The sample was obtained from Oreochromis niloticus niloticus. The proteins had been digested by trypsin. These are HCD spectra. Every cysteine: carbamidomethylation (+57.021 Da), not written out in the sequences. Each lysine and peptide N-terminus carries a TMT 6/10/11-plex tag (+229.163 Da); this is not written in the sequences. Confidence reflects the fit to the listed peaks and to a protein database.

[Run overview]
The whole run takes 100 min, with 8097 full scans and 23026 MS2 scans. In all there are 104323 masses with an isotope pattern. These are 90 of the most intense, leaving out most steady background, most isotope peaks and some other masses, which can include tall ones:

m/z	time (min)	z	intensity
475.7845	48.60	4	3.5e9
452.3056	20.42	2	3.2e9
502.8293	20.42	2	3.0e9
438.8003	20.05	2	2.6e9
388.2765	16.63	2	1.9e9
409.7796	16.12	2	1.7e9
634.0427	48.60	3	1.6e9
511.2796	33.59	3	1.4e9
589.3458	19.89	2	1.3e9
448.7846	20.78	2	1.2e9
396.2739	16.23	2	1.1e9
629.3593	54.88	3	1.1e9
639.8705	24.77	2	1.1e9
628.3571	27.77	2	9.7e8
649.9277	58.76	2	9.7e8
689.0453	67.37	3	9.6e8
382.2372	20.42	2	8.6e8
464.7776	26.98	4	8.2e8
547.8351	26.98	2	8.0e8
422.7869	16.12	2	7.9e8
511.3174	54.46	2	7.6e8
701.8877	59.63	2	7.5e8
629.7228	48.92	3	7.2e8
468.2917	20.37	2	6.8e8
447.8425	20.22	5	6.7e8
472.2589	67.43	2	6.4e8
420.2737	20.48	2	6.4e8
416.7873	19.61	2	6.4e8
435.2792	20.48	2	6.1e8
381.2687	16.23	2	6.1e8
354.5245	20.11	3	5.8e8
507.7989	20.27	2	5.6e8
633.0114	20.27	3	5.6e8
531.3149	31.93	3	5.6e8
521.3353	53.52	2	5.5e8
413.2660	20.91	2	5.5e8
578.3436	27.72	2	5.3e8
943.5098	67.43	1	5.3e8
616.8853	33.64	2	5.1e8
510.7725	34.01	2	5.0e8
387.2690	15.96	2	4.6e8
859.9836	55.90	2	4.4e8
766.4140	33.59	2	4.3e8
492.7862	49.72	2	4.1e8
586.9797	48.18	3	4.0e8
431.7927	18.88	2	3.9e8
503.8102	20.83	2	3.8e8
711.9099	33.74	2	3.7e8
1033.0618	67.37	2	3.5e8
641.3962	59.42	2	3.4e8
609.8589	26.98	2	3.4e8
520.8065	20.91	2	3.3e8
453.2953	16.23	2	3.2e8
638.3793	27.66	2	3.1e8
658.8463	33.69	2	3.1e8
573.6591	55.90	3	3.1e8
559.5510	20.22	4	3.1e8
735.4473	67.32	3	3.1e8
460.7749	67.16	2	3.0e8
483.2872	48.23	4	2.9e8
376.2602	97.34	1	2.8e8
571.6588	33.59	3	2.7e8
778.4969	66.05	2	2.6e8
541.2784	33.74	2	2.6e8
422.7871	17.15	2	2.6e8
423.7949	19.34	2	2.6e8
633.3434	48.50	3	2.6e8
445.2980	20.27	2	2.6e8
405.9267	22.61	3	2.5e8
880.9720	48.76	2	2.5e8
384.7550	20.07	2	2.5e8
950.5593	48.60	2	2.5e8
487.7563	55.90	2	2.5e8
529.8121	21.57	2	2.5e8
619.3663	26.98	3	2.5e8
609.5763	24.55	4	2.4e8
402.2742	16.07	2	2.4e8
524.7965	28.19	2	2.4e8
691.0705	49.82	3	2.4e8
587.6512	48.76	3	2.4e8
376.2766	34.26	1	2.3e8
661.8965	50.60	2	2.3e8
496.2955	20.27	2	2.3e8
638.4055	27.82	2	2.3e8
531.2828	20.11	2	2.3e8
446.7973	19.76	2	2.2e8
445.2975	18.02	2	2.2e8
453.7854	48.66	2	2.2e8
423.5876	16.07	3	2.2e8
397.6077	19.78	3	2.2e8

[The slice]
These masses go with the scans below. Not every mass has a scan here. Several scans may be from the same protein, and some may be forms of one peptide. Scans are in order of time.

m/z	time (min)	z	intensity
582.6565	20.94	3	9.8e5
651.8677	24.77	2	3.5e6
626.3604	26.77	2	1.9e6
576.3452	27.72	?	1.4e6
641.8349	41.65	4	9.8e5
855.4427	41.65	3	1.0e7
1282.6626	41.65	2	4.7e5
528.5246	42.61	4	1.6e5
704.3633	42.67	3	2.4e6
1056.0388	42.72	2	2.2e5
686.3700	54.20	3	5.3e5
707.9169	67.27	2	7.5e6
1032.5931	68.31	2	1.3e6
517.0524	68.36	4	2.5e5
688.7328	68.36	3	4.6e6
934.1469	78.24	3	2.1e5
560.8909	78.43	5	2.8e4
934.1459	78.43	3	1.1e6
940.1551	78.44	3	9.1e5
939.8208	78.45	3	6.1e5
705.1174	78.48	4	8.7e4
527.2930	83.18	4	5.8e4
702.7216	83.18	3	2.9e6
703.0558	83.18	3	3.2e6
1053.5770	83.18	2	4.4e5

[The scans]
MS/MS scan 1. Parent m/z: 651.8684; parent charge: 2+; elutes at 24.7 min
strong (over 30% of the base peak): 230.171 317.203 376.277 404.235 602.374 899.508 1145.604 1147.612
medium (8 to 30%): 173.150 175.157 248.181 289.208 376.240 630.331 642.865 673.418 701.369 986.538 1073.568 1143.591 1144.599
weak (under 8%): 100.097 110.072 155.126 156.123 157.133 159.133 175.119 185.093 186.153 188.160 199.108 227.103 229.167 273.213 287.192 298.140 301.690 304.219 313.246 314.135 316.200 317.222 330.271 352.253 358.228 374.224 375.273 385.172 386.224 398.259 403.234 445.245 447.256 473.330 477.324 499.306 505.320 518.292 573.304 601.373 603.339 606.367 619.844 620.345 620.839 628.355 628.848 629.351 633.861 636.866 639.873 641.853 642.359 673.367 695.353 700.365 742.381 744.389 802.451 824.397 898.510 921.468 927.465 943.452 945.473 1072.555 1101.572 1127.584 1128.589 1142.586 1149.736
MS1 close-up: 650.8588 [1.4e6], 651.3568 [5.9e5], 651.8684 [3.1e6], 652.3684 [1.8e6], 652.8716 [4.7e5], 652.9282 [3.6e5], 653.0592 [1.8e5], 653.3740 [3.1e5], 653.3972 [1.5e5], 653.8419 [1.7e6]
Peptide: SSPEAPEK (0.99)
Source protein: Pro-interleukin-16 (il16, I3KCU3)
Peaks accounted for:
  185.093 internal-SP
  199.108 internal-PE-28
  227.103 internal-PE
  230.171 tag ion
  289.208 a1
  298.140 internal-PEA
  314.135 internal-SPE
  317.203 b1
  376.240 a2
  376.277 y1
  385.172 internal-SPEA
  386.224 b2-18
  404.235 b2
  505.320 y2
  602.374 y3
  630.331 b4
  642.865 parent-18^2
  701.369 b5
  802.451 y5
  899.508 y6
  927.465 b7
  986.538 y7

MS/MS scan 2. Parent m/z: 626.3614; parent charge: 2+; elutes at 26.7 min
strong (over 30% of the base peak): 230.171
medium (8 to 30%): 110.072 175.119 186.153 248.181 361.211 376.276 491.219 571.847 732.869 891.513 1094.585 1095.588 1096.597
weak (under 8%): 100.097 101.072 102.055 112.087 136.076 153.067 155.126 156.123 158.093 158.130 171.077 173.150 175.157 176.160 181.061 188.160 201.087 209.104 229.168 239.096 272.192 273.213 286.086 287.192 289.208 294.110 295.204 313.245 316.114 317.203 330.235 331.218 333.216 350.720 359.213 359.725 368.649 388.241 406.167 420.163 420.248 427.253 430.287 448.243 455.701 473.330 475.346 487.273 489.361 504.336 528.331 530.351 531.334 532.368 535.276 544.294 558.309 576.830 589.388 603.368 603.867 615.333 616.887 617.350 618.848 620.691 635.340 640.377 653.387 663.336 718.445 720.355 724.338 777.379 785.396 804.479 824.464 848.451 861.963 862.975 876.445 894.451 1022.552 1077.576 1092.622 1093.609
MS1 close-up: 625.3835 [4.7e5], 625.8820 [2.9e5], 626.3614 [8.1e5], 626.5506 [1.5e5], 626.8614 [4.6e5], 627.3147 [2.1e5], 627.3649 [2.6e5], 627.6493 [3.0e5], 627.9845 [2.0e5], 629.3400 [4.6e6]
Peptide: MSSQGGVK (0.99)
Source protein: non-specific serine/threonine protein kinase (PAK2, I3IWC7)
Peaks accounted for:
  101.072 imm. Q
  230.171 tag ion
  333.216 a1
  361.211 b1
  376.276 y1
  420.248 a2
  448.243 b2
  475.346 y2
  532.368 y3
  535.276 b3
  589.388 y4
  635.340 a4
  663.336 b4
  720.355 b5
  777.379 b6
  804.479 y6
  848.451 a7
  876.445 b7
  891.513 y7

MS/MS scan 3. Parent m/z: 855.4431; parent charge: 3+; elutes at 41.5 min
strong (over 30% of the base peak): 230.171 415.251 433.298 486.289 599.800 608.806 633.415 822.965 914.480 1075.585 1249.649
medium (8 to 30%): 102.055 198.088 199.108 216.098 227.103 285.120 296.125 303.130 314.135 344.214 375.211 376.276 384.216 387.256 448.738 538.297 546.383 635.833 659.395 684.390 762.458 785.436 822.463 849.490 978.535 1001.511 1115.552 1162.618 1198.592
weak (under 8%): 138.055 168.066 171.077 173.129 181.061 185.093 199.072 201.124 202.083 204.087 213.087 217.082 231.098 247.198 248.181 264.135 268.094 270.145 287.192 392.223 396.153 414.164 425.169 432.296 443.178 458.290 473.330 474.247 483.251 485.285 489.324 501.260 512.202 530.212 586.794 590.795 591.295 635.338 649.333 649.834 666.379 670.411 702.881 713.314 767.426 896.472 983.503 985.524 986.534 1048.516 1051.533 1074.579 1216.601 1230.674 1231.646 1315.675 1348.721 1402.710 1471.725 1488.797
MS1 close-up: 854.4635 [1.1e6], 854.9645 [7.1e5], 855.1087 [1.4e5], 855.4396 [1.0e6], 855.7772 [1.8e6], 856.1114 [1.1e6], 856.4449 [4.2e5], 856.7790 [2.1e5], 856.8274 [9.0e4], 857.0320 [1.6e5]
Peptide: NAAPTTESNTVSSPESESLGK (0.99)
Source protein: Pro-interleukin-16 (il16, I3KCU3)
Peaks accounted for:
  102.055 imm. E
  173.129 internal-TV-28
  185.093 internal-SP
  198.088 internal-NT-18
  199.072 internal-ES-18
  199.108 internal-PT
  201.124 internal-TV
  202.083 internal-SN
  213.087 internal-TE-18
  216.098 internal-NT
  217.082 internal-ES
  227.103 internal-PE
  230.171 tag ion
  231.098 internal-TE
  270.145 internal-APT
  285.120 internal-SNT-18
  296.125 internal-SPE-18
  303.130 internal-SNT
  314.135 internal-SPE
  344.214 b1
  376.276 y1
  387.256 a2
  415.251 b2
  433.298 y2
  443.178 internal-PESE
  458.290 a3
  486.289 b3
  530.212 internal-PESES
  538.297 y8^2
  546.383 y3
  633.415 y4
  666.379 b5-18
  684.390 b5
  762.458 y5
  767.426 b6-18
  785.436 b6
  849.490 y6
  896.472 b7-18
  914.480 b7
  978.535 y7
  983.503 b8-18
  1001.511 b8
  1075.585 y8
  1115.552 b9
  1162.618 y9
  1198.592 b10-18
  1216.601 b10
  1231.646 y10-18
  1249.649 y10
  1315.675 b11
  1348.721 y11
  1402.710 b12
  1471.725 b13-18

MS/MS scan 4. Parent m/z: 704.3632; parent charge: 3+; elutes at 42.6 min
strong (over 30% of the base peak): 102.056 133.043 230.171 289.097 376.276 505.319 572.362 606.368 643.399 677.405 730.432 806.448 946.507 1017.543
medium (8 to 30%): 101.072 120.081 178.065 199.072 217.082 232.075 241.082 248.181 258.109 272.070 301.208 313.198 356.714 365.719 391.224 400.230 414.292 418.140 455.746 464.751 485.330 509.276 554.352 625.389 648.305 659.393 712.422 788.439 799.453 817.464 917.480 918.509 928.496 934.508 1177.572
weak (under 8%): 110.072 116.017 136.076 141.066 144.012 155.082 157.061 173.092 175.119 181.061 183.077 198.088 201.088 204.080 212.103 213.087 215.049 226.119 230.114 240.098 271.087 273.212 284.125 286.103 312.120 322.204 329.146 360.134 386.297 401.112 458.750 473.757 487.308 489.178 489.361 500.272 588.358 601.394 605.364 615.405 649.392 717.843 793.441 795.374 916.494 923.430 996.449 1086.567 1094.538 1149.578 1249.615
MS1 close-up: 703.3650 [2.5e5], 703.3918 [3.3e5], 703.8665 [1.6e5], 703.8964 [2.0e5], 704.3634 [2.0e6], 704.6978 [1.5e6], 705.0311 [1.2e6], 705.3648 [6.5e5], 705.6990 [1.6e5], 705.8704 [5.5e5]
Peptide: AIASASSEACQEATEK (0.99)
Source protein: Pro-interleukin-16 (il16, I3KCU3)
Peaks accounted for:
  101.072 imm. Q
  102.056 imm. E
  133.043 imm. C(cam)
  155.082 internal-AT-18
  173.092 internal-AT
  183.077 internal-EA-18
  199.072 internal-SE-18
  201.088 internal-EA
  204.080 internal-AC-28
  212.103 internal-ASA-18
  217.082 internal-SE
  230.114 internal-ASA
  230.171 tag ion
  232.075 internal-AC
  240.098 internal-QE-18
  258.109 internal-QE
  273.212 a1
  289.097 internal-CQ
  301.208 b1
  329.146 internal-QEA
  360.134 internal-ACQ
  376.276 y1
  386.297 a2
  414.292 b2
  418.140 internal-CQE
  458.750 y6-18^2
  485.330 b3
  487.308 y2-18
  489.178 internal-EACQ
  505.319 y2
  554.352 b4-18
  572.362 b4
  588.358 y3-18
  606.368 y3
  615.405 a5
  625.389 b5-18
  643.399 b5
  659.393 y4-18
  677.405 y4
  712.422 b6-18
  730.432 b6
  788.439 y5-18
  799.453 b7-18
  806.448 y5
  817.464 b7
  916.494 y6-18
  917.480 y6-17
  918.509 a8
  928.496 b8-18
  934.508 y6
  946.507 b8
  1017.543 b9
  1094.538 y7
  1149.578 a10
  1177.572 b10

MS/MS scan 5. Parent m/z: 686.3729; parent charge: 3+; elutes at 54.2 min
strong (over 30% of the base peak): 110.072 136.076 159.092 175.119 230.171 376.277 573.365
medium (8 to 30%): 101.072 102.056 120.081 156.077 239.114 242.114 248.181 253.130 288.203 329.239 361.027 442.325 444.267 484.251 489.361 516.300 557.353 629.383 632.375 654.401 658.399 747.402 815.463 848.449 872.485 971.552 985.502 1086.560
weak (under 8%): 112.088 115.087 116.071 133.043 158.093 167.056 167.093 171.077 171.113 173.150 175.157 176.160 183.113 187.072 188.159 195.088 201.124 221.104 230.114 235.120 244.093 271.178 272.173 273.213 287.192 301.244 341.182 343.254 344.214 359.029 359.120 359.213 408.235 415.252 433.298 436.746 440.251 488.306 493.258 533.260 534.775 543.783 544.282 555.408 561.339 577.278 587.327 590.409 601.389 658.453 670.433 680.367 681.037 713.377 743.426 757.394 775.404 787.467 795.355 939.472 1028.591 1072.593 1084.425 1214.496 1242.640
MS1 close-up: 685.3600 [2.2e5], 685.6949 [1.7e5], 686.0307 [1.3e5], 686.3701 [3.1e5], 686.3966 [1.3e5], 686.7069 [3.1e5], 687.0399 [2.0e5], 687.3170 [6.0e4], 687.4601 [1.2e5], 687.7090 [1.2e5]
Peptide: GQTLWGVTHTDATTALR (0.99)
Source protein: Pro-interleukin-16 (il16, I3KCU3)
Peaks accounted for:
  101.072 imm. Q
  110.072 imm. H
  112.088 imm. R-17
  158.093 y1-17
  159.092 imm. W
  175.119 y1
  183.113 internal-VT-18
  187.072 internal-DA
  201.124 internal-VT
  221.104 internal-TH-18
  230.114 internal-QT
  230.171 tag ion
  239.114 internal-TH
  271.178 y2-17
  287.192 b1
  288.203 y2
  415.252 b2
  484.251 y9-18^2
  488.306 a3
  493.258 y9^2
  516.300 b3
  534.775 y10-18^2
  543.783 y10^2
  561.339 y5
  601.389 a4
  629.383 b4
  632.375 y6
  680.367 parent-18^3
  713.377 b11^2
  747.402 y7
  787.467 a5
  815.463 b5
  848.449 y8
  872.485 b6
  971.552 b7
  985.502 y9
  1072.593 b8
  1086.560 y10
  1242.640 y12

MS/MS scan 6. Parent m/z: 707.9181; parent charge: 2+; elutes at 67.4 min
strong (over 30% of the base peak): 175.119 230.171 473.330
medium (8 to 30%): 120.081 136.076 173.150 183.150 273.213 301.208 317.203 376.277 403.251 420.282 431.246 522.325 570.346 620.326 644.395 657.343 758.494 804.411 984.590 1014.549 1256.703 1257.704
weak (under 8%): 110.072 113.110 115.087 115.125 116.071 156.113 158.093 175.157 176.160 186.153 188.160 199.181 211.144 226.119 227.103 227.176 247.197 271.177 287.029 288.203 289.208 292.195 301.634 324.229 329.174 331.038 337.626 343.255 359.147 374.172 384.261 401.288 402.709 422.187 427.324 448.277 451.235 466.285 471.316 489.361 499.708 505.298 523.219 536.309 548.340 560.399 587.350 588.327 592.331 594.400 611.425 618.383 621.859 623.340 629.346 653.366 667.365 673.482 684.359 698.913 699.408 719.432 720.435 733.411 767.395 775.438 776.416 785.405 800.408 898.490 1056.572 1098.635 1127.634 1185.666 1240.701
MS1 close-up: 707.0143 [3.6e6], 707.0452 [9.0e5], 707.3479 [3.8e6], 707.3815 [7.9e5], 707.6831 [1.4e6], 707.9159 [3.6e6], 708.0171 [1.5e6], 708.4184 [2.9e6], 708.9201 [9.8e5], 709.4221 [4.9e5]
Peptide: SNPEFPILIR (0.99)
Source protein: NADH dehydrogenase [ubiquinone] 1 alpha subcomplex subunit 2 (NDUFA2, A0A669E6J4)
Peaks accounted for:
  120.081 imm. F
  158.093 y1-17
  175.119 y1
  230.171 tag ion
  271.177 y2-17
  288.203 y2
  289.208 a1
  317.203 b1
  324.229 internal-PIL
  374.172 internal-PEF
  384.261 y3-17
  401.288 y3
  403.251 a2
  431.246 b2
  594.400 y5-17
  611.425 y5
  629.346 a4
  657.343 b4
  698.913 parent-18^2
  699.408 parent-17^2
  758.494 y6
  776.416 a5
  804.411 b5
  984.590 y8
  1014.549 b7
  1098.635 y9
  1127.634 b8
Another precursor seems to contribute: QYYTLLNQAPDYLHR/3 at m/z 708.71, with y4 588.327, b3 684.359, b4 785.405, y6 800.408, b5 898.490

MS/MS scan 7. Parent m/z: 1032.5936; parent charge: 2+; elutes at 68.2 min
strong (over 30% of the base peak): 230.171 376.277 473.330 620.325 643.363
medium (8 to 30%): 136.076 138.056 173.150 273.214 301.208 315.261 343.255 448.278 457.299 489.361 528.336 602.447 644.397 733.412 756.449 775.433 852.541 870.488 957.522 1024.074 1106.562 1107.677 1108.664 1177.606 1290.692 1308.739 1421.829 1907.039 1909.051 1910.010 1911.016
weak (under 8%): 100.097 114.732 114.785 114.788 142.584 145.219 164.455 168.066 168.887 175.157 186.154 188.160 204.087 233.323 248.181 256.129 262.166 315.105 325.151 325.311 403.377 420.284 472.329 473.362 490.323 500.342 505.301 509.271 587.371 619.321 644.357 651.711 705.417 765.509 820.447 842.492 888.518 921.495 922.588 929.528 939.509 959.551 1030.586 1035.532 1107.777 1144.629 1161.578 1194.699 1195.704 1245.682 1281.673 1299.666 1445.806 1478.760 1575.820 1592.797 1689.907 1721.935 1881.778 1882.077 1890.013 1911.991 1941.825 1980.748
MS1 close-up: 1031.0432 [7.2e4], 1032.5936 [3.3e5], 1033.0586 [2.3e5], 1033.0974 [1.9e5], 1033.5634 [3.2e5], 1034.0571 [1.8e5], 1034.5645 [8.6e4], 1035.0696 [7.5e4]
Peptide: LNADINSPSASYILK (0.99)
Source protein: Leukocyte elastase inhibitor (LOC112841673, A0A669C3N6)
Peaks accounted for:
  136.076 imm. Y
  230.171 tag ion
  256.129 internal-PSA
  315.261 a1
  343.255 b1
  376.277 y1
  457.299 b2
  472.329 y2-17
  489.361 y2
  500.342 a3
  528.336 b3
  602.447 y3
  643.363 b4
  756.449 b5
  765.509 y4
  842.492 a6
  852.541 y5
  870.488 b6
  929.528 a7
  939.509 b7-18
  957.522 b7
  1024.074 parent-17^2
  1194.699 y9
  1195.704 y9 iso1
  1281.673 b11-18
  1299.666 b11
  1308.739 y10
  1421.829 y11
  1575.820 b13
  1721.935 y14
Another precursor seems to contribute: AFGDLSTNAAIMGNPK/2 at m/z 1033.06, with b2 448.278, y2 473.330, b3 505.301, y3 587.371, b4 620.325, y4 644.397, b5 733.412, y5 775.433, b6 820.447, y6 888.518, b7 921.495, y7 959.551, b8 1035.532, b10 1177.606, y10 1245.682, b11 1290.692, y12 1445.806, b13 1478.760, b14 1592.797

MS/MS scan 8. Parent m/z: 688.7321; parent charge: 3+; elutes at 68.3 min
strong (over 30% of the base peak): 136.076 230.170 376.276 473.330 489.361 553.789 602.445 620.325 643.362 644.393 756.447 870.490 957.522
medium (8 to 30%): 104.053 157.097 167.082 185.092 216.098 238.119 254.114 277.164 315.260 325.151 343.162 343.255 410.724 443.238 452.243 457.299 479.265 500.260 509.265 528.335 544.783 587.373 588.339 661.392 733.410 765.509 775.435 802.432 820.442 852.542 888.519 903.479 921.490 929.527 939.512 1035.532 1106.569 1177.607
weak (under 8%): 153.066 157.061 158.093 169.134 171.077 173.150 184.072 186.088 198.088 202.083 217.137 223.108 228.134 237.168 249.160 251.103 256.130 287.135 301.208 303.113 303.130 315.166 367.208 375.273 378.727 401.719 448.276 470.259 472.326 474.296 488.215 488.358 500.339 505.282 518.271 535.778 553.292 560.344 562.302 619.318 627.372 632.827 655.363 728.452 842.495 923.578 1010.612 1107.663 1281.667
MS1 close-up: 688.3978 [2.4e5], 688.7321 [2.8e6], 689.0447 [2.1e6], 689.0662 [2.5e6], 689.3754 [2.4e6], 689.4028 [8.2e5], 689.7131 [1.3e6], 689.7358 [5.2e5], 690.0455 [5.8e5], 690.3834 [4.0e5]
The same neutral mass as scan 7, at another charge and at about the same time. Shared peaks include scan 7's b5, b6, b7, y1, y2, y3, y4 and y5.
Peptide: LNADINSPSASYILK (0.99)
Source protein: Leukocyte elastase inhibitor (LOC112841673, A0A669C3N6)
Peaks accounted for:
  136.076 imm. Y
  157.097 internal-SP-28
  158.093 internal-NA-28
  167.082 internal-SP-18
  184.072 internal-NS-18
  185.092 internal-SP
  186.088 internal-NA
  202.083 internal-NS
  223.108 internal-SY-28
  228.134 internal-IN
  230.170 tag ion
  238.119 internal-PSA-18
  251.103 internal-SY
  256.130 internal-PSA
  315.166 internal-INS
  315.260 a1
  343.162 internal-DIN
  343.255 b1
  376.276 y1
  457.299 b2
  489.361 y2
  500.339 a3
  528.335 b3
  602.445 y3
  643.362 b4
  728.452 a5
  756.447 b5
  765.509 y4
  842.495 a6
  852.542 y5
  870.490 b6
  923.578 y6
  929.527 a7
  939.512 b7-18
  957.522 b7
  1010.612 y7
  1107.663 y8
  1281.667 b11-18
Another precursor seems to contribute: AFGDLSTNAAIMGNPK/3 at m/z 689.04, with b2 448.276, y2 473.330, y3 587.373, b4 620.325, y4 644.393, b5 733.410, y5 775.435, b6 820.442, y6 888.519, b7 921.490, b8 1035.532, b9 1106.569, b10 1177.607

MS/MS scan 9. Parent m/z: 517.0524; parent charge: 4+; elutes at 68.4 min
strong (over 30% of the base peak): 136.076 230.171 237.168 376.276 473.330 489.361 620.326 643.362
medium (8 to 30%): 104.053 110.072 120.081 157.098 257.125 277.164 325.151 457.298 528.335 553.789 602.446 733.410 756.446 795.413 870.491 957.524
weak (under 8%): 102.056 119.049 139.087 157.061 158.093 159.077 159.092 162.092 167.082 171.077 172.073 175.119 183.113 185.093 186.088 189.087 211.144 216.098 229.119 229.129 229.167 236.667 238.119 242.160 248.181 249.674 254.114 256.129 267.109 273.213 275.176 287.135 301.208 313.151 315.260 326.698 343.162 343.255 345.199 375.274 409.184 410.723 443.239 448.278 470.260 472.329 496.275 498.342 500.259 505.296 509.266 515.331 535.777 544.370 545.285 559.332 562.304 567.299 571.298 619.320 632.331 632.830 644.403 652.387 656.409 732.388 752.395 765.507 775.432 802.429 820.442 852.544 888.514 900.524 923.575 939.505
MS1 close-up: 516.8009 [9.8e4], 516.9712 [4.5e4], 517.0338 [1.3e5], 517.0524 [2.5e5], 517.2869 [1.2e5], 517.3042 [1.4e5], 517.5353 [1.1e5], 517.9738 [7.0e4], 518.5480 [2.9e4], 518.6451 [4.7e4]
Peptide: LNADINSPSASYILK via the M+1 peak (0.99)
Source protein: Leukocyte elastase inhibitor (LOC112841673, A0A669C3N6)
Peaks accounted for:
  136.076 imm. Y
  230.171 tag ion
  238.119 internal-PSA-18
  256.129 internal-PSA
  315.260 a1
  343.162 internal-DIN
  343.255 b1
  376.276 y1
  457.298 b2
  489.361 y2
  528.335 b3
  602.446 y3
  643.362 b4
  756.446 b5
  765.507 y4
  852.544 y5
  870.491 b6
  923.575 y6
  939.505 b7-18
  957.524 b7

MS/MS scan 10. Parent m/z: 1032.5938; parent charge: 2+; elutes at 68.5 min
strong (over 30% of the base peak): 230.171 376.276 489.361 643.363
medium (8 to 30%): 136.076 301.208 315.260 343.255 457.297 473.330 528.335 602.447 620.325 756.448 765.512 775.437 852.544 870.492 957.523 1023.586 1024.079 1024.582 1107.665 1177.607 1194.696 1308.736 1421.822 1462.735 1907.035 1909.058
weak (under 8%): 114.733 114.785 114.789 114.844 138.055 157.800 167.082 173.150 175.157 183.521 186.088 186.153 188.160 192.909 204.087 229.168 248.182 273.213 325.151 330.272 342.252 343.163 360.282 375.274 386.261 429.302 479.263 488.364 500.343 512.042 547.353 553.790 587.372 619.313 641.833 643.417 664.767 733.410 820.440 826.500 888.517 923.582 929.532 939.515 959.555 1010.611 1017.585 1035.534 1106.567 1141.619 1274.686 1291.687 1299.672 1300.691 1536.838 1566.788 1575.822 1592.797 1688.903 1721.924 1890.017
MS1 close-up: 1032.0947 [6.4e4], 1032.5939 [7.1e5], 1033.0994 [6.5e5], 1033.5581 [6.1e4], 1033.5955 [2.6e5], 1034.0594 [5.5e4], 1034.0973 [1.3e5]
Same precursor as scan 7 and at about the same time. Shared peaks include that scan's y2, y3, y4, y5, y9, y10, y11 and y14.
Peptide: LNADINSPSASYILK (0.99)
Source protein: Leukocyte elastase inhibitor (LOC112841673, A0A669C3N6)
Peaks accounted for:
  136.076 imm. Y
  186.088 internal-NA
  230.171 tag ion
  315.260 a1
  343.163 internal-DIN
  343.255 b1
  376.276 y1
  429.302 a2
  457.297 b2
  489.361 y2
  500.343 a3
  528.335 b3
  602.447 y3
  619.313 internal-PSASYI
  643.363 b4
  756.448 b5
  765.512 y4
  852.544 y5
  870.492 b6
  923.582 y6
  929.532 a7
  939.515 b7-18
  957.523 b7
  1010.611 y7
  1023.586 parent-18^2
  1024.079 parent-17^2
  1024.582 parent-17^2 iso1
  1107.665 y8
  1141.619 b9
  1194.696 y9
  1299.672 b11
  1308.736 y10
  1421.822 y11
  1462.735 b12
  1536.838 y12
  1575.822 b13
  1688.903 b14
  1721.924 y14
Another precursor seems to contribute: AFGDLSTNAAIMGNPK/2 at m/z 1033.06, with y2 473.330, y3 587.372, b4 620.325, b5 733.410, y5 775.437, b6 820.440, y6 888.517, y7 959.555, b8 1035.534, b9 1106.567, b10 1177.607, b14 1592.797

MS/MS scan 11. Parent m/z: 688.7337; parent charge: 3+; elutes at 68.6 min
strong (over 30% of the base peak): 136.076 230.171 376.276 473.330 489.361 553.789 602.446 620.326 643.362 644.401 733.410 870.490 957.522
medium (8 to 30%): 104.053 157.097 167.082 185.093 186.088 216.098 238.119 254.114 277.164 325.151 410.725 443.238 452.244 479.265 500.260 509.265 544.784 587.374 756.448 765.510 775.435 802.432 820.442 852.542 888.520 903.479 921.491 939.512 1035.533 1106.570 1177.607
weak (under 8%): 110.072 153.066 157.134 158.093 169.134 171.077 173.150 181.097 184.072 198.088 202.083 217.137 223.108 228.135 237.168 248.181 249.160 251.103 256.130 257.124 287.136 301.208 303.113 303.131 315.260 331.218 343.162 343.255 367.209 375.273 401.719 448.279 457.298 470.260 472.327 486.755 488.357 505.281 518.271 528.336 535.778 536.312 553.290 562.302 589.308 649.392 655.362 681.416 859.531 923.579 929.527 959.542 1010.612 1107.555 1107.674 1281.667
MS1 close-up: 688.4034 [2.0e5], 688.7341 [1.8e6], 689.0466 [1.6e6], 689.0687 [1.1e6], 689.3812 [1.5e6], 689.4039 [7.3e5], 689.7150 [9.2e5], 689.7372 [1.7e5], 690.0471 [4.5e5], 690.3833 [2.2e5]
The same precursor as scan 8 and at about the same time. Recurring here: that scan's y1, y2, y3, y4, y5, y6, y7 and y8.
Peptide: LNADINSPSASYILK (0.99)
Source protein: Leukocyte elastase inhibitor (LOC112841673, A0A669C3N6)
Peaks accounted for:
  136.076 imm. Y
  230.171 tag ion
  238.119 internal-PSA-18
  256.130 internal-PSA
  315.260 a1
  343.162 internal-DIN
  343.255 b1
  376.276 y1
  457.298 b2
  489.361 y2
  528.336 b3
  602.446 y3
  643.362 b4
  756.448 b5
  765.510 y4
  852.542 y5
  870.490 b6
  923.579 y6
  929.527 a7
  939.512 b7-18
  957.522 b7
  1010.612 y7
  1107.674 y8
  1281.667 b11-18
Another precursor seems to contribute: AFGDLSTNAAIMGNPK/3 at m/z 689.04, with b2 448.279, y2 473.330, y3 587.374, b4 620.326, b5 733.410, y5 775.435, b6 820.442, y6 888.520, b7 921.491, b8 1035.533, b9 1106.570, b10 1177.607

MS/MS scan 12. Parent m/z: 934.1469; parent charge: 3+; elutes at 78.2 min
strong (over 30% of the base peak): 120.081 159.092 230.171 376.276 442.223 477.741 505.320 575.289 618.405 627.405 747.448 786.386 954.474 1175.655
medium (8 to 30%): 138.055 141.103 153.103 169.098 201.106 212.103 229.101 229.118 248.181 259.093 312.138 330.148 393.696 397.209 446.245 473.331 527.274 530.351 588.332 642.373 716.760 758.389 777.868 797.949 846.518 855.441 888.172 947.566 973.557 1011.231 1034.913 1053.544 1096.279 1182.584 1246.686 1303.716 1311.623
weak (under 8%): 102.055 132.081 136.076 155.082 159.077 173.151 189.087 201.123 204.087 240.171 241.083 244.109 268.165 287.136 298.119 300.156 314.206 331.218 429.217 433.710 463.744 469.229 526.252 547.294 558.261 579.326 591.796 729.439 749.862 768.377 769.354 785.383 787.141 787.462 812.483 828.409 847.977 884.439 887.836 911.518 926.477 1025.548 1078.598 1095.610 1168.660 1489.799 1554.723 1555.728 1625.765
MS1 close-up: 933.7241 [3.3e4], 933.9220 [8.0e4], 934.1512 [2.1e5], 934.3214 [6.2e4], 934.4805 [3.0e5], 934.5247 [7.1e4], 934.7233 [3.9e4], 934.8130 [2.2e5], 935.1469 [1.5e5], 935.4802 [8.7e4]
Peptide: SEEPNPAVEEWGAPMTVELEK (0.99)
Source protein: Pro-interleukin-16 (il16, I3KCU3)
Peaks accounted for:
  102.055 imm. E
  141.103 internal-PA-28
  159.092 imm. W
  169.098 internal-PA
  201.106 internal-PM-28
  201.123 internal-TV
  212.103 internal-PN
  229.101 internal-PM
  229.118 internal-VE
  230.171 tag ion
  241.083 internal-EE-18
  244.109 internal-WG
  259.093 internal-EE
  268.165 internal-PAV
  300.156 internal-AVE
  312.138 internal-PMT-18
  330.148 internal-PMT
  376.276 y1
  397.209 internal-PAVE
  429.217 internal-PMTV
  446.245 b2
  505.320 y2
  526.252 internal-PAVEE
  547.294 a3
  558.261 internal-PMTVE
  575.289 b3
  579.326 y8-18^2
  588.332 y8^2
  618.405 y3
  729.439 y4-18
  747.448 y4
  758.389 a5
  768.377 b5-18
  769.354 b5-17
  786.386 b5
  846.518 y5
  926.477 a7
  947.566 y6
  954.474 b7
  1025.548 a8
  1053.544 b8
  1078.598 y7
  1175.655 y8
  1182.584 b9
  1246.686 y9
  1303.716 y10
  1311.623 b10
  1489.799 y11
  1554.723 b12
  1555.728 b12 iso1
  1625.765 b13

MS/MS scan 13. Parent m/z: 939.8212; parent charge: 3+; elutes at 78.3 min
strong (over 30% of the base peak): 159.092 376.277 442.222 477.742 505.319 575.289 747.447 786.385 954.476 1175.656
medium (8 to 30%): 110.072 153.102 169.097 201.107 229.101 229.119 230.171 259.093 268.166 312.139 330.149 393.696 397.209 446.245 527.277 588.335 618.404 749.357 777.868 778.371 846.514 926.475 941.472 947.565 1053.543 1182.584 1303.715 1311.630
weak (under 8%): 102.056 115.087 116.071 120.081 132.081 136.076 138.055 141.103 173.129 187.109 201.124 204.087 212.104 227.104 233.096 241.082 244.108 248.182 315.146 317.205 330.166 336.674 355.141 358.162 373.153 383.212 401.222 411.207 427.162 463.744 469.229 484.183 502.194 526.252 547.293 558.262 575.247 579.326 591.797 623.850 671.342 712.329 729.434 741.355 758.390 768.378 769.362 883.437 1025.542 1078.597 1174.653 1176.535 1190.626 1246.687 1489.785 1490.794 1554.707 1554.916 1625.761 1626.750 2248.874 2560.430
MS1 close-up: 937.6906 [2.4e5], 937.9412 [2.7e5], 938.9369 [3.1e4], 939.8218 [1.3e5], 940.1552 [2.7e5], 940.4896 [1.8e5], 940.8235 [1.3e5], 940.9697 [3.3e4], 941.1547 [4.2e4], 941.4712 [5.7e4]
Peptide: SEEPNPAVEEW[+15.9949]GAPMTVELEK via the M+1 peak (0.90)
Source protein: Pro-interleukin-16 (il16, I3KCU3)
Peaks accounted for:
  102.056 imm. E
  141.103 internal-PA-28
  159.092 imm. W
  169.097 internal-PA
  173.129 internal-TV-28
  201.107 internal-PM-28
  201.124 internal-TV
  212.104 internal-PN
  227.104 internal-EP
  229.101 internal-PM
  229.119 internal-VE
  230.171 tag ion
  233.096 internal-MT
  241.082 internal-EE-18
  259.093 internal-EE
  268.166 internal-PAV
  312.139 internal-PMT-18
  317.205 b1
  330.149 internal-PMT
  330.166 internal-TVE
  358.162 internal-VEE
  376.277 y1
  397.209 internal-PAVE
  446.245 b2
  505.319 y2
  526.252 internal-PAVEE
  547.293 a3
  558.262 internal-PMTVE
  575.289 b3
  579.326 y8-18^2
  588.335 y8^2
  618.404 y3
  623.850 y9^2
  671.342 internal-PMTVEL
  729.434 y4-18
  747.447 y4
  758.390 a5
  768.378 b5-18
  769.362 b5-17
  786.385 b5
  846.514 y5
  883.437 b6
  926.475 a7
  947.565 y6
  954.476 b7
  1025.542 a8
  1053.543 b8
  1078.597 y7
  1175.656 y8
  1182.584 b9
  1246.687 y9
  1303.715 y10
  1311.630 b10

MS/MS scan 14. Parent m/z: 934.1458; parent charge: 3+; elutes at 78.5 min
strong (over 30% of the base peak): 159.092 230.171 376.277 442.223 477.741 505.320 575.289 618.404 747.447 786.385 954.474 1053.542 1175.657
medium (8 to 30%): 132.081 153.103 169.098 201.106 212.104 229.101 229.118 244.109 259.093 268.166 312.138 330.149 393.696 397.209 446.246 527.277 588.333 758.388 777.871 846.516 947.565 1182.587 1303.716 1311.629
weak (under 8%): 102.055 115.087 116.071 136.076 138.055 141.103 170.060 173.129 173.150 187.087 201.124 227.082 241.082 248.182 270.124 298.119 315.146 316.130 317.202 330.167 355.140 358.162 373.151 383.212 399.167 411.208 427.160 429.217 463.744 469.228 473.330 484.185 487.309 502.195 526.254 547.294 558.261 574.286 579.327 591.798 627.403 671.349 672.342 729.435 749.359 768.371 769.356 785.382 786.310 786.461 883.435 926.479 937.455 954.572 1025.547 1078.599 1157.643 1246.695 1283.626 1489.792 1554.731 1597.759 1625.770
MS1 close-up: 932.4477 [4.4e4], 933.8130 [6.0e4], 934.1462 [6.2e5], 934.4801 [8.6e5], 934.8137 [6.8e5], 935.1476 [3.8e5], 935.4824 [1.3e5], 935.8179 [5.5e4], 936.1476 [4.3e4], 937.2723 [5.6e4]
The same precursor as scan 12 and at about the same time. The peaks in common include scan 12's y5, y6, y7, y8, y8^2, y9, y10 and y11.
Peptide: SEEPNPAVEEWGAPMTVELEK (0.99)
Source protein: Pro-interleukin-16 (il16, I3KCU3)
Peaks accounted for:
  102.055 imm. E
  141.103 internal-PA-28
  159.092 imm. W
  169.098 internal-PA
  173.129 internal-TV-28
  201.106 internal-PM-28
  201.124 internal-TV
  212.104 internal-PN
  229.101 internal-PM
  229.118 internal-VE
  230.171 tag ion
  241.082 internal-EE-18
  244.109 internal-WG
  259.093 internal-EE
  268.166 internal-PAV
  298.119 internal-EW-18
  312.138 internal-PMT-18
  315.146 internal-WGA
  316.130 internal-EW
  317.202 b1
  330.149 internal-PMT
  330.167 internal-TVE
  355.140 internal-EWG-18
  358.162 internal-VEE
  373.151 internal-EWG
  376.277 y1
  397.209 internal-PAVE
  429.217 internal-PMTV
  446.246 b2
  487.309 y2-18
  502.195 internal-EEWG
  505.320 y2
  526.254 internal-PAVEE
  547.294 a3
  558.261 internal-PMTVE
  575.289 b3
  579.327 y8-18^2
  588.333 y8^2
  618.404 y3
  671.349 internal-PMTVEL
  672.342 b4
  729.435 y4-18
  747.447 y4
  758.388 a5
  768.371 b5-18
  769.356 b5-17
  786.385 b5
  846.516 y5
  883.435 b6
  926.479 a7
  937.455 b7-17
  947.565 y6
  954.474 b7
  1025.547 a8
  1053.542 b8
  1078.599 y7
  1157.643 y8-18
  1175.657 y8
  1182.587 b9
  1246.695 y9
  1283.626 a10
  1303.716 y10
  1311.629 b10
  1489.792 y11
  1554.731 b12
  1625.770 b13

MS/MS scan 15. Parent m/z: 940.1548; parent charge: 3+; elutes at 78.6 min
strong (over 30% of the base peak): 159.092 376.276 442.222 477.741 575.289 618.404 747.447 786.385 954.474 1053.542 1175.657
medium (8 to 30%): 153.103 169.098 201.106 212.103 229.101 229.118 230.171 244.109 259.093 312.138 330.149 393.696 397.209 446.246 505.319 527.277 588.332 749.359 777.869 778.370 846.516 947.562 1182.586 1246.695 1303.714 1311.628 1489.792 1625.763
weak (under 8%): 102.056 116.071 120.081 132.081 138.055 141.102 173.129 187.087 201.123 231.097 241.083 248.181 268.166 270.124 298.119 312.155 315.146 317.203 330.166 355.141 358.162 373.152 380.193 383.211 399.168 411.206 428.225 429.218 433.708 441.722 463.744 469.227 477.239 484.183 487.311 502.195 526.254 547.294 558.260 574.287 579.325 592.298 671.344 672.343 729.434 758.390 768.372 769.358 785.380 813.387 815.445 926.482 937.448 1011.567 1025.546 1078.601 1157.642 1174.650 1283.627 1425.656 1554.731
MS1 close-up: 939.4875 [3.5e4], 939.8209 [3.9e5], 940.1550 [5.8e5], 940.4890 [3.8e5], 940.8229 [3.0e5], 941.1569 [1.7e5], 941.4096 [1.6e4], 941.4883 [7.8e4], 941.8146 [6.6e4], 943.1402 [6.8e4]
Peptide: SEEPNPAVEEW[+15.9949]GAPMTVELEK via the M+2 peak (0.85)
Source protein: Pro-interleukin-16 (il16, I3KCU3)
Peaks accounted for:
  102.056 imm. E
  141.102 internal-PA-28
  159.092 imm. W
  169.098 internal-PA
  173.129 internal-TV-28
  201.106 internal-PM-28
  201.123 internal-TV
  212.103 internal-PN
  229.101 internal-PM
  229.118 internal-VE
  230.171 tag ion
  231.097 internal-EE-28
  241.083 internal-EE-18
  259.093 internal-EE
  268.166 internal-PAV
  312.138 internal-PMT-18
  312.155 internal-TVE-18
  317.203 b1
  330.149 internal-PMT
  330.166 internal-TVE
  358.162 internal-VEE
  376.276 y1
  380.193 internal-PNPA
  397.209 internal-PAVE
  429.218 internal-PMTV
  446.246 b2
  487.311 y2-18
  505.319 y2
  526.254 internal-PAVEE
  547.294 a3
  558.260 internal-PMTVE
  575.289 b3
  579.325 y8-18^2
  588.332 y8^2
  618.404 y3
  671.344 internal-PMTVEL
  672.343 b4
  729.434 y4-18
  747.447 y4
  758.390 a5
  768.372 b5-18
  769.358 b5-17
  786.385 b5
  846.516 y5
  926.482 a7
  937.448 b7-17
  947.562 y6
  954.474 b7
  1025.546 a8
  1053.542 b8
  1078.601 y7
  1157.642 y8-18
  1175.657 y8
  1182.586 b9
  1246.695 y9
  1283.627 a10
  1303.714 y10
  1311.628 b10

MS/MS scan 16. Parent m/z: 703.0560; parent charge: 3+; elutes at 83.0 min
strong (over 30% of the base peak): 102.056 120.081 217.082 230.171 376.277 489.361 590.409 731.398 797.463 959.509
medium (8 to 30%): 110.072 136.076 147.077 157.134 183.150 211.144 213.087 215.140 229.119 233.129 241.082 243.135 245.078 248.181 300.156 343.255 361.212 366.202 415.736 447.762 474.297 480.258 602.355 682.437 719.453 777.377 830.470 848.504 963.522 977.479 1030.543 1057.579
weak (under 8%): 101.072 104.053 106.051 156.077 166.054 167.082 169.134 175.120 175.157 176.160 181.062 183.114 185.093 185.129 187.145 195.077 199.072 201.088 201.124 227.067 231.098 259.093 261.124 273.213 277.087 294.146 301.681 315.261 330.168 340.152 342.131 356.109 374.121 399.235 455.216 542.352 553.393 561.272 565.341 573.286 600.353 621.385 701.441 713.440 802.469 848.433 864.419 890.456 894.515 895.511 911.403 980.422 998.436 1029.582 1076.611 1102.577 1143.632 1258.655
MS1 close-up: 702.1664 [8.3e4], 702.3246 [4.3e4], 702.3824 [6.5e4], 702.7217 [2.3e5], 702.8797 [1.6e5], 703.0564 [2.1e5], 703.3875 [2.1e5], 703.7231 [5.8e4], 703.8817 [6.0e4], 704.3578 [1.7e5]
Peptide: MIQEVEALDEETLK via the M+1 peak (0.99)
Source protein: Pro-interleukin-16 (il16, I3KCU3)
Peaks accounted for:
  101.072 imm. Q
  102.056 imm. E
  104.053 imm. M
  230.171 tag ion
  300.156 internal-VEA
  356.109 internal-DEE-18
  361.212 b1
  374.121 internal-DEE
  376.277 y1
  474.297 b2
  489.361 y2
  590.409 y3
  602.355 b3
  701.441 y4-18
  719.453 y4
  731.398 b4
  802.469 a5
  830.470 b5
  959.509 b6
  963.522 y6
  1030.543 b7
  1076.611 y7
  1143.632 b8
  1258.655 b9

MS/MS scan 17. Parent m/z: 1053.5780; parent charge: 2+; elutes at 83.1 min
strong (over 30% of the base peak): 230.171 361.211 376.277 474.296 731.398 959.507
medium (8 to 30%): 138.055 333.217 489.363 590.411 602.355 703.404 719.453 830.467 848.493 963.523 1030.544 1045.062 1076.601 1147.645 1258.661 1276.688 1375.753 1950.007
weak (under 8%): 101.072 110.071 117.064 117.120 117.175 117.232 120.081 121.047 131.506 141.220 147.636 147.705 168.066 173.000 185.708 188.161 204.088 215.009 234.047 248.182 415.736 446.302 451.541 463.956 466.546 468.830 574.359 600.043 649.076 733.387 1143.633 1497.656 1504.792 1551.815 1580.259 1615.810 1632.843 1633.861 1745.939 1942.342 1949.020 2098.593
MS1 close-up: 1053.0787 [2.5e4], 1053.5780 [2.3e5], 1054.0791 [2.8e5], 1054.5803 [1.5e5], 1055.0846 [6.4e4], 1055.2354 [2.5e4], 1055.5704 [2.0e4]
Peptide: MIQEVEALDEETLK (0.99)
Source protein: Pro-interleukin-16 (il16, I3KCU3)
Peaks accounted for:
  101.072 imm. Q
  230.171 tag ion
  333.217 a1
  361.211 b1
  376.277 y1
  446.302 a2
  474.296 b2
  489.363 y2
  574.359 a3
  590.411 y3
  602.355 b3
  703.404 a4
  719.453 y4
  731.398 b4
  830.467 b5
  848.493 y5
  959.507 b6
  963.523 y6
  1030.544 b7
  1045.062 parent-17^2
  1076.601 y7
  1143.633 b8
  1147.645 y8
  1258.661 b9
  1276.688 y9
  1375.753 y10
  1504.792 y11
  1632.843 y12
  1745.939 y13

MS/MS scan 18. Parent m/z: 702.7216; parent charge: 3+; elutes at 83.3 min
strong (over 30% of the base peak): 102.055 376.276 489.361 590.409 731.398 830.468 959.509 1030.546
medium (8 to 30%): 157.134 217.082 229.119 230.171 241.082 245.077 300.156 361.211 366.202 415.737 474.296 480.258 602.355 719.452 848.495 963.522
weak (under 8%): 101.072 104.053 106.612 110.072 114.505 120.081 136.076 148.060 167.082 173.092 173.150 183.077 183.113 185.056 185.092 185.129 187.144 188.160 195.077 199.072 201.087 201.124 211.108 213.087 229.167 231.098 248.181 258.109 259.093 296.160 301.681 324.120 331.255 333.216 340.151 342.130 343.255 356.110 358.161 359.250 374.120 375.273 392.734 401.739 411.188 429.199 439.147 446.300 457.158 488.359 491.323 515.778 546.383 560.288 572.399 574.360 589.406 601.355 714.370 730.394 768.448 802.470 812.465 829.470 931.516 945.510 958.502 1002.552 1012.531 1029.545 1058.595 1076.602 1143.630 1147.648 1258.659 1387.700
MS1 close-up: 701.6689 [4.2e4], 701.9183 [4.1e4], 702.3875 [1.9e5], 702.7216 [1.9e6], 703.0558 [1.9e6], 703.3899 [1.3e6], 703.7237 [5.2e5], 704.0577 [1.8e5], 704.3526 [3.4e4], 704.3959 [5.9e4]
Same neutral mass as scan 17, at another charge and at about the same time. Shared peaks include scan 17's y1, y2, y3, y4, y5, y6, y7 and y8.
Peptide: MIQEVEALDEETLK (0.99)
Source protein: Pro-interleukin-16 (il16, I3KCU3)
Peaks accounted for:
  101.072 imm. Q
  102.055 imm. E
  104.053 imm. M
  157.134 internal-AL-28
  173.092 internal-EA-28
  183.077 internal-EA-18
  185.129 internal-AL
  201.087 internal-EA
  201.124 internal-EV-28
  211.108 internal-EV-18
  213.087 internal-ET-18
  217.082 internal-DE-28
  229.119 internal-EV
  230.171 tag ion
  231.098 internal-ET
  241.082 internal-EE-18
  245.077 internal-DE
  258.109 internal-QE
  259.093 internal-EE
  300.156 internal-VEA
  333.216 a1
  340.151 internal-EVE-18
  356.110 internal-DEE-18
  358.161 internal-EVE
  359.250 y1-17
  361.211 b1
  374.120 internal-DEE
  376.276 y1
  429.199 internal-EVEA
  446.300 a2
  474.296 b2
  489.361 y2
  572.399 y3-18
  574.360 a3
  590.409 y3
  602.355 b3
  714.370 b4-17
  719.452 y4
  731.398 b4
  802.470 a5
  830.468 b5
  848.495 y5
  931.516 a6
  945.510 y6-18
  959.509 b6
  963.522 y6
  1002.552 a7
  1012.531 b7-18
  1030.546 b7
  1058.595 y7-18
  1076.602 y7
  1143.630 b8
  1147.648 y8
  1258.659 b9
  1387.700 b10

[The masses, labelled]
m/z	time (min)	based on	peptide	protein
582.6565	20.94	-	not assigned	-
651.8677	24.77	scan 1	SSPEAPEK	il16
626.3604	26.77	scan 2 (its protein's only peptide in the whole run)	MSSQGGVK	PAK2 (rests on one peptide)
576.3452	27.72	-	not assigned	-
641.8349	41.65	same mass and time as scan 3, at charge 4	NAAPTTESNTVSSPESESLGK	il16
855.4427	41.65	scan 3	NAAPTTESNTVSSPESESLGK	il16
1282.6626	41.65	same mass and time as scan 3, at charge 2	NAAPTTESNTVSSPESESLGK	il16
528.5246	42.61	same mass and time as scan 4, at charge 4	AIASASSEACQEATEK	il16
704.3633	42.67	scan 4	AIASASSEACQEATEK	il16
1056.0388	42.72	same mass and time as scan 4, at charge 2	AIASASSEACQEATEK	il16
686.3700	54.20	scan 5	GQTLWGVTHTDATTALR	il16
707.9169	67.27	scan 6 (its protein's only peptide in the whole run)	SNPEFPILIR	NDUFA2 (rests on one peptide)
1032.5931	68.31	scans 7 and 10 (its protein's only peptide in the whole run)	LNADINSPSASYILK	Leukocyte elastase inhibitor (A0A669C3N6) (rests on one peptide)
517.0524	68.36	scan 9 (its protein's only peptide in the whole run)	LNADINSPSASYILK via the M+1 peak	Leukocyte elastase inhibitor (A0A669C3N6) (rests on one peptide)
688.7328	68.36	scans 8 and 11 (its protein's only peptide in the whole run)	LNADINSPSASYILK	Leukocyte elastase inhibitor (A0A669C3N6) (rests on one peptide)
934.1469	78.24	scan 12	SEEPNPAVEEWGAPMTVELEK	il16
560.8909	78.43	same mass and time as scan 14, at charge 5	SEEPNPAVEEWGAPMTVELEK	il16
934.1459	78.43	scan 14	SEEPNPAVEEWGAPMTVELEK	il16
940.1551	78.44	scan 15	SEEPNPAVEEW[+15.9949]GAPMTVELEK via the M+2 peak	il16
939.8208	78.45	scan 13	SEEPNPAVEEW[+15.9949]GAPMTVELEK via the M+1 peak	il16
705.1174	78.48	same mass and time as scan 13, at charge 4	SEEPNPAVEEW[+15.9949]GAPMTVELEK via the M+1 peak	il16
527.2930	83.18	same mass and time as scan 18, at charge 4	MIQEVEALDEETLK	il16
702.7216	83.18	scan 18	MIQEVEALDEETLK	il16
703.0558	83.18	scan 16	MIQEVEALDEETLK via the M+1 peak	il16
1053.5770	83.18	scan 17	MIQEVEALDEETLK	il16

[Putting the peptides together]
- Scans 1, 3, 4, 5, 12, 13, 14, 15, 16, 17 and 18: 6 peptides of Pro-interleukin-16 (il16, I3KCU3). These scans cover residues 104-111, 178-193, 283-303, 401-414, 475-491 and 519-539 of its 623 residues.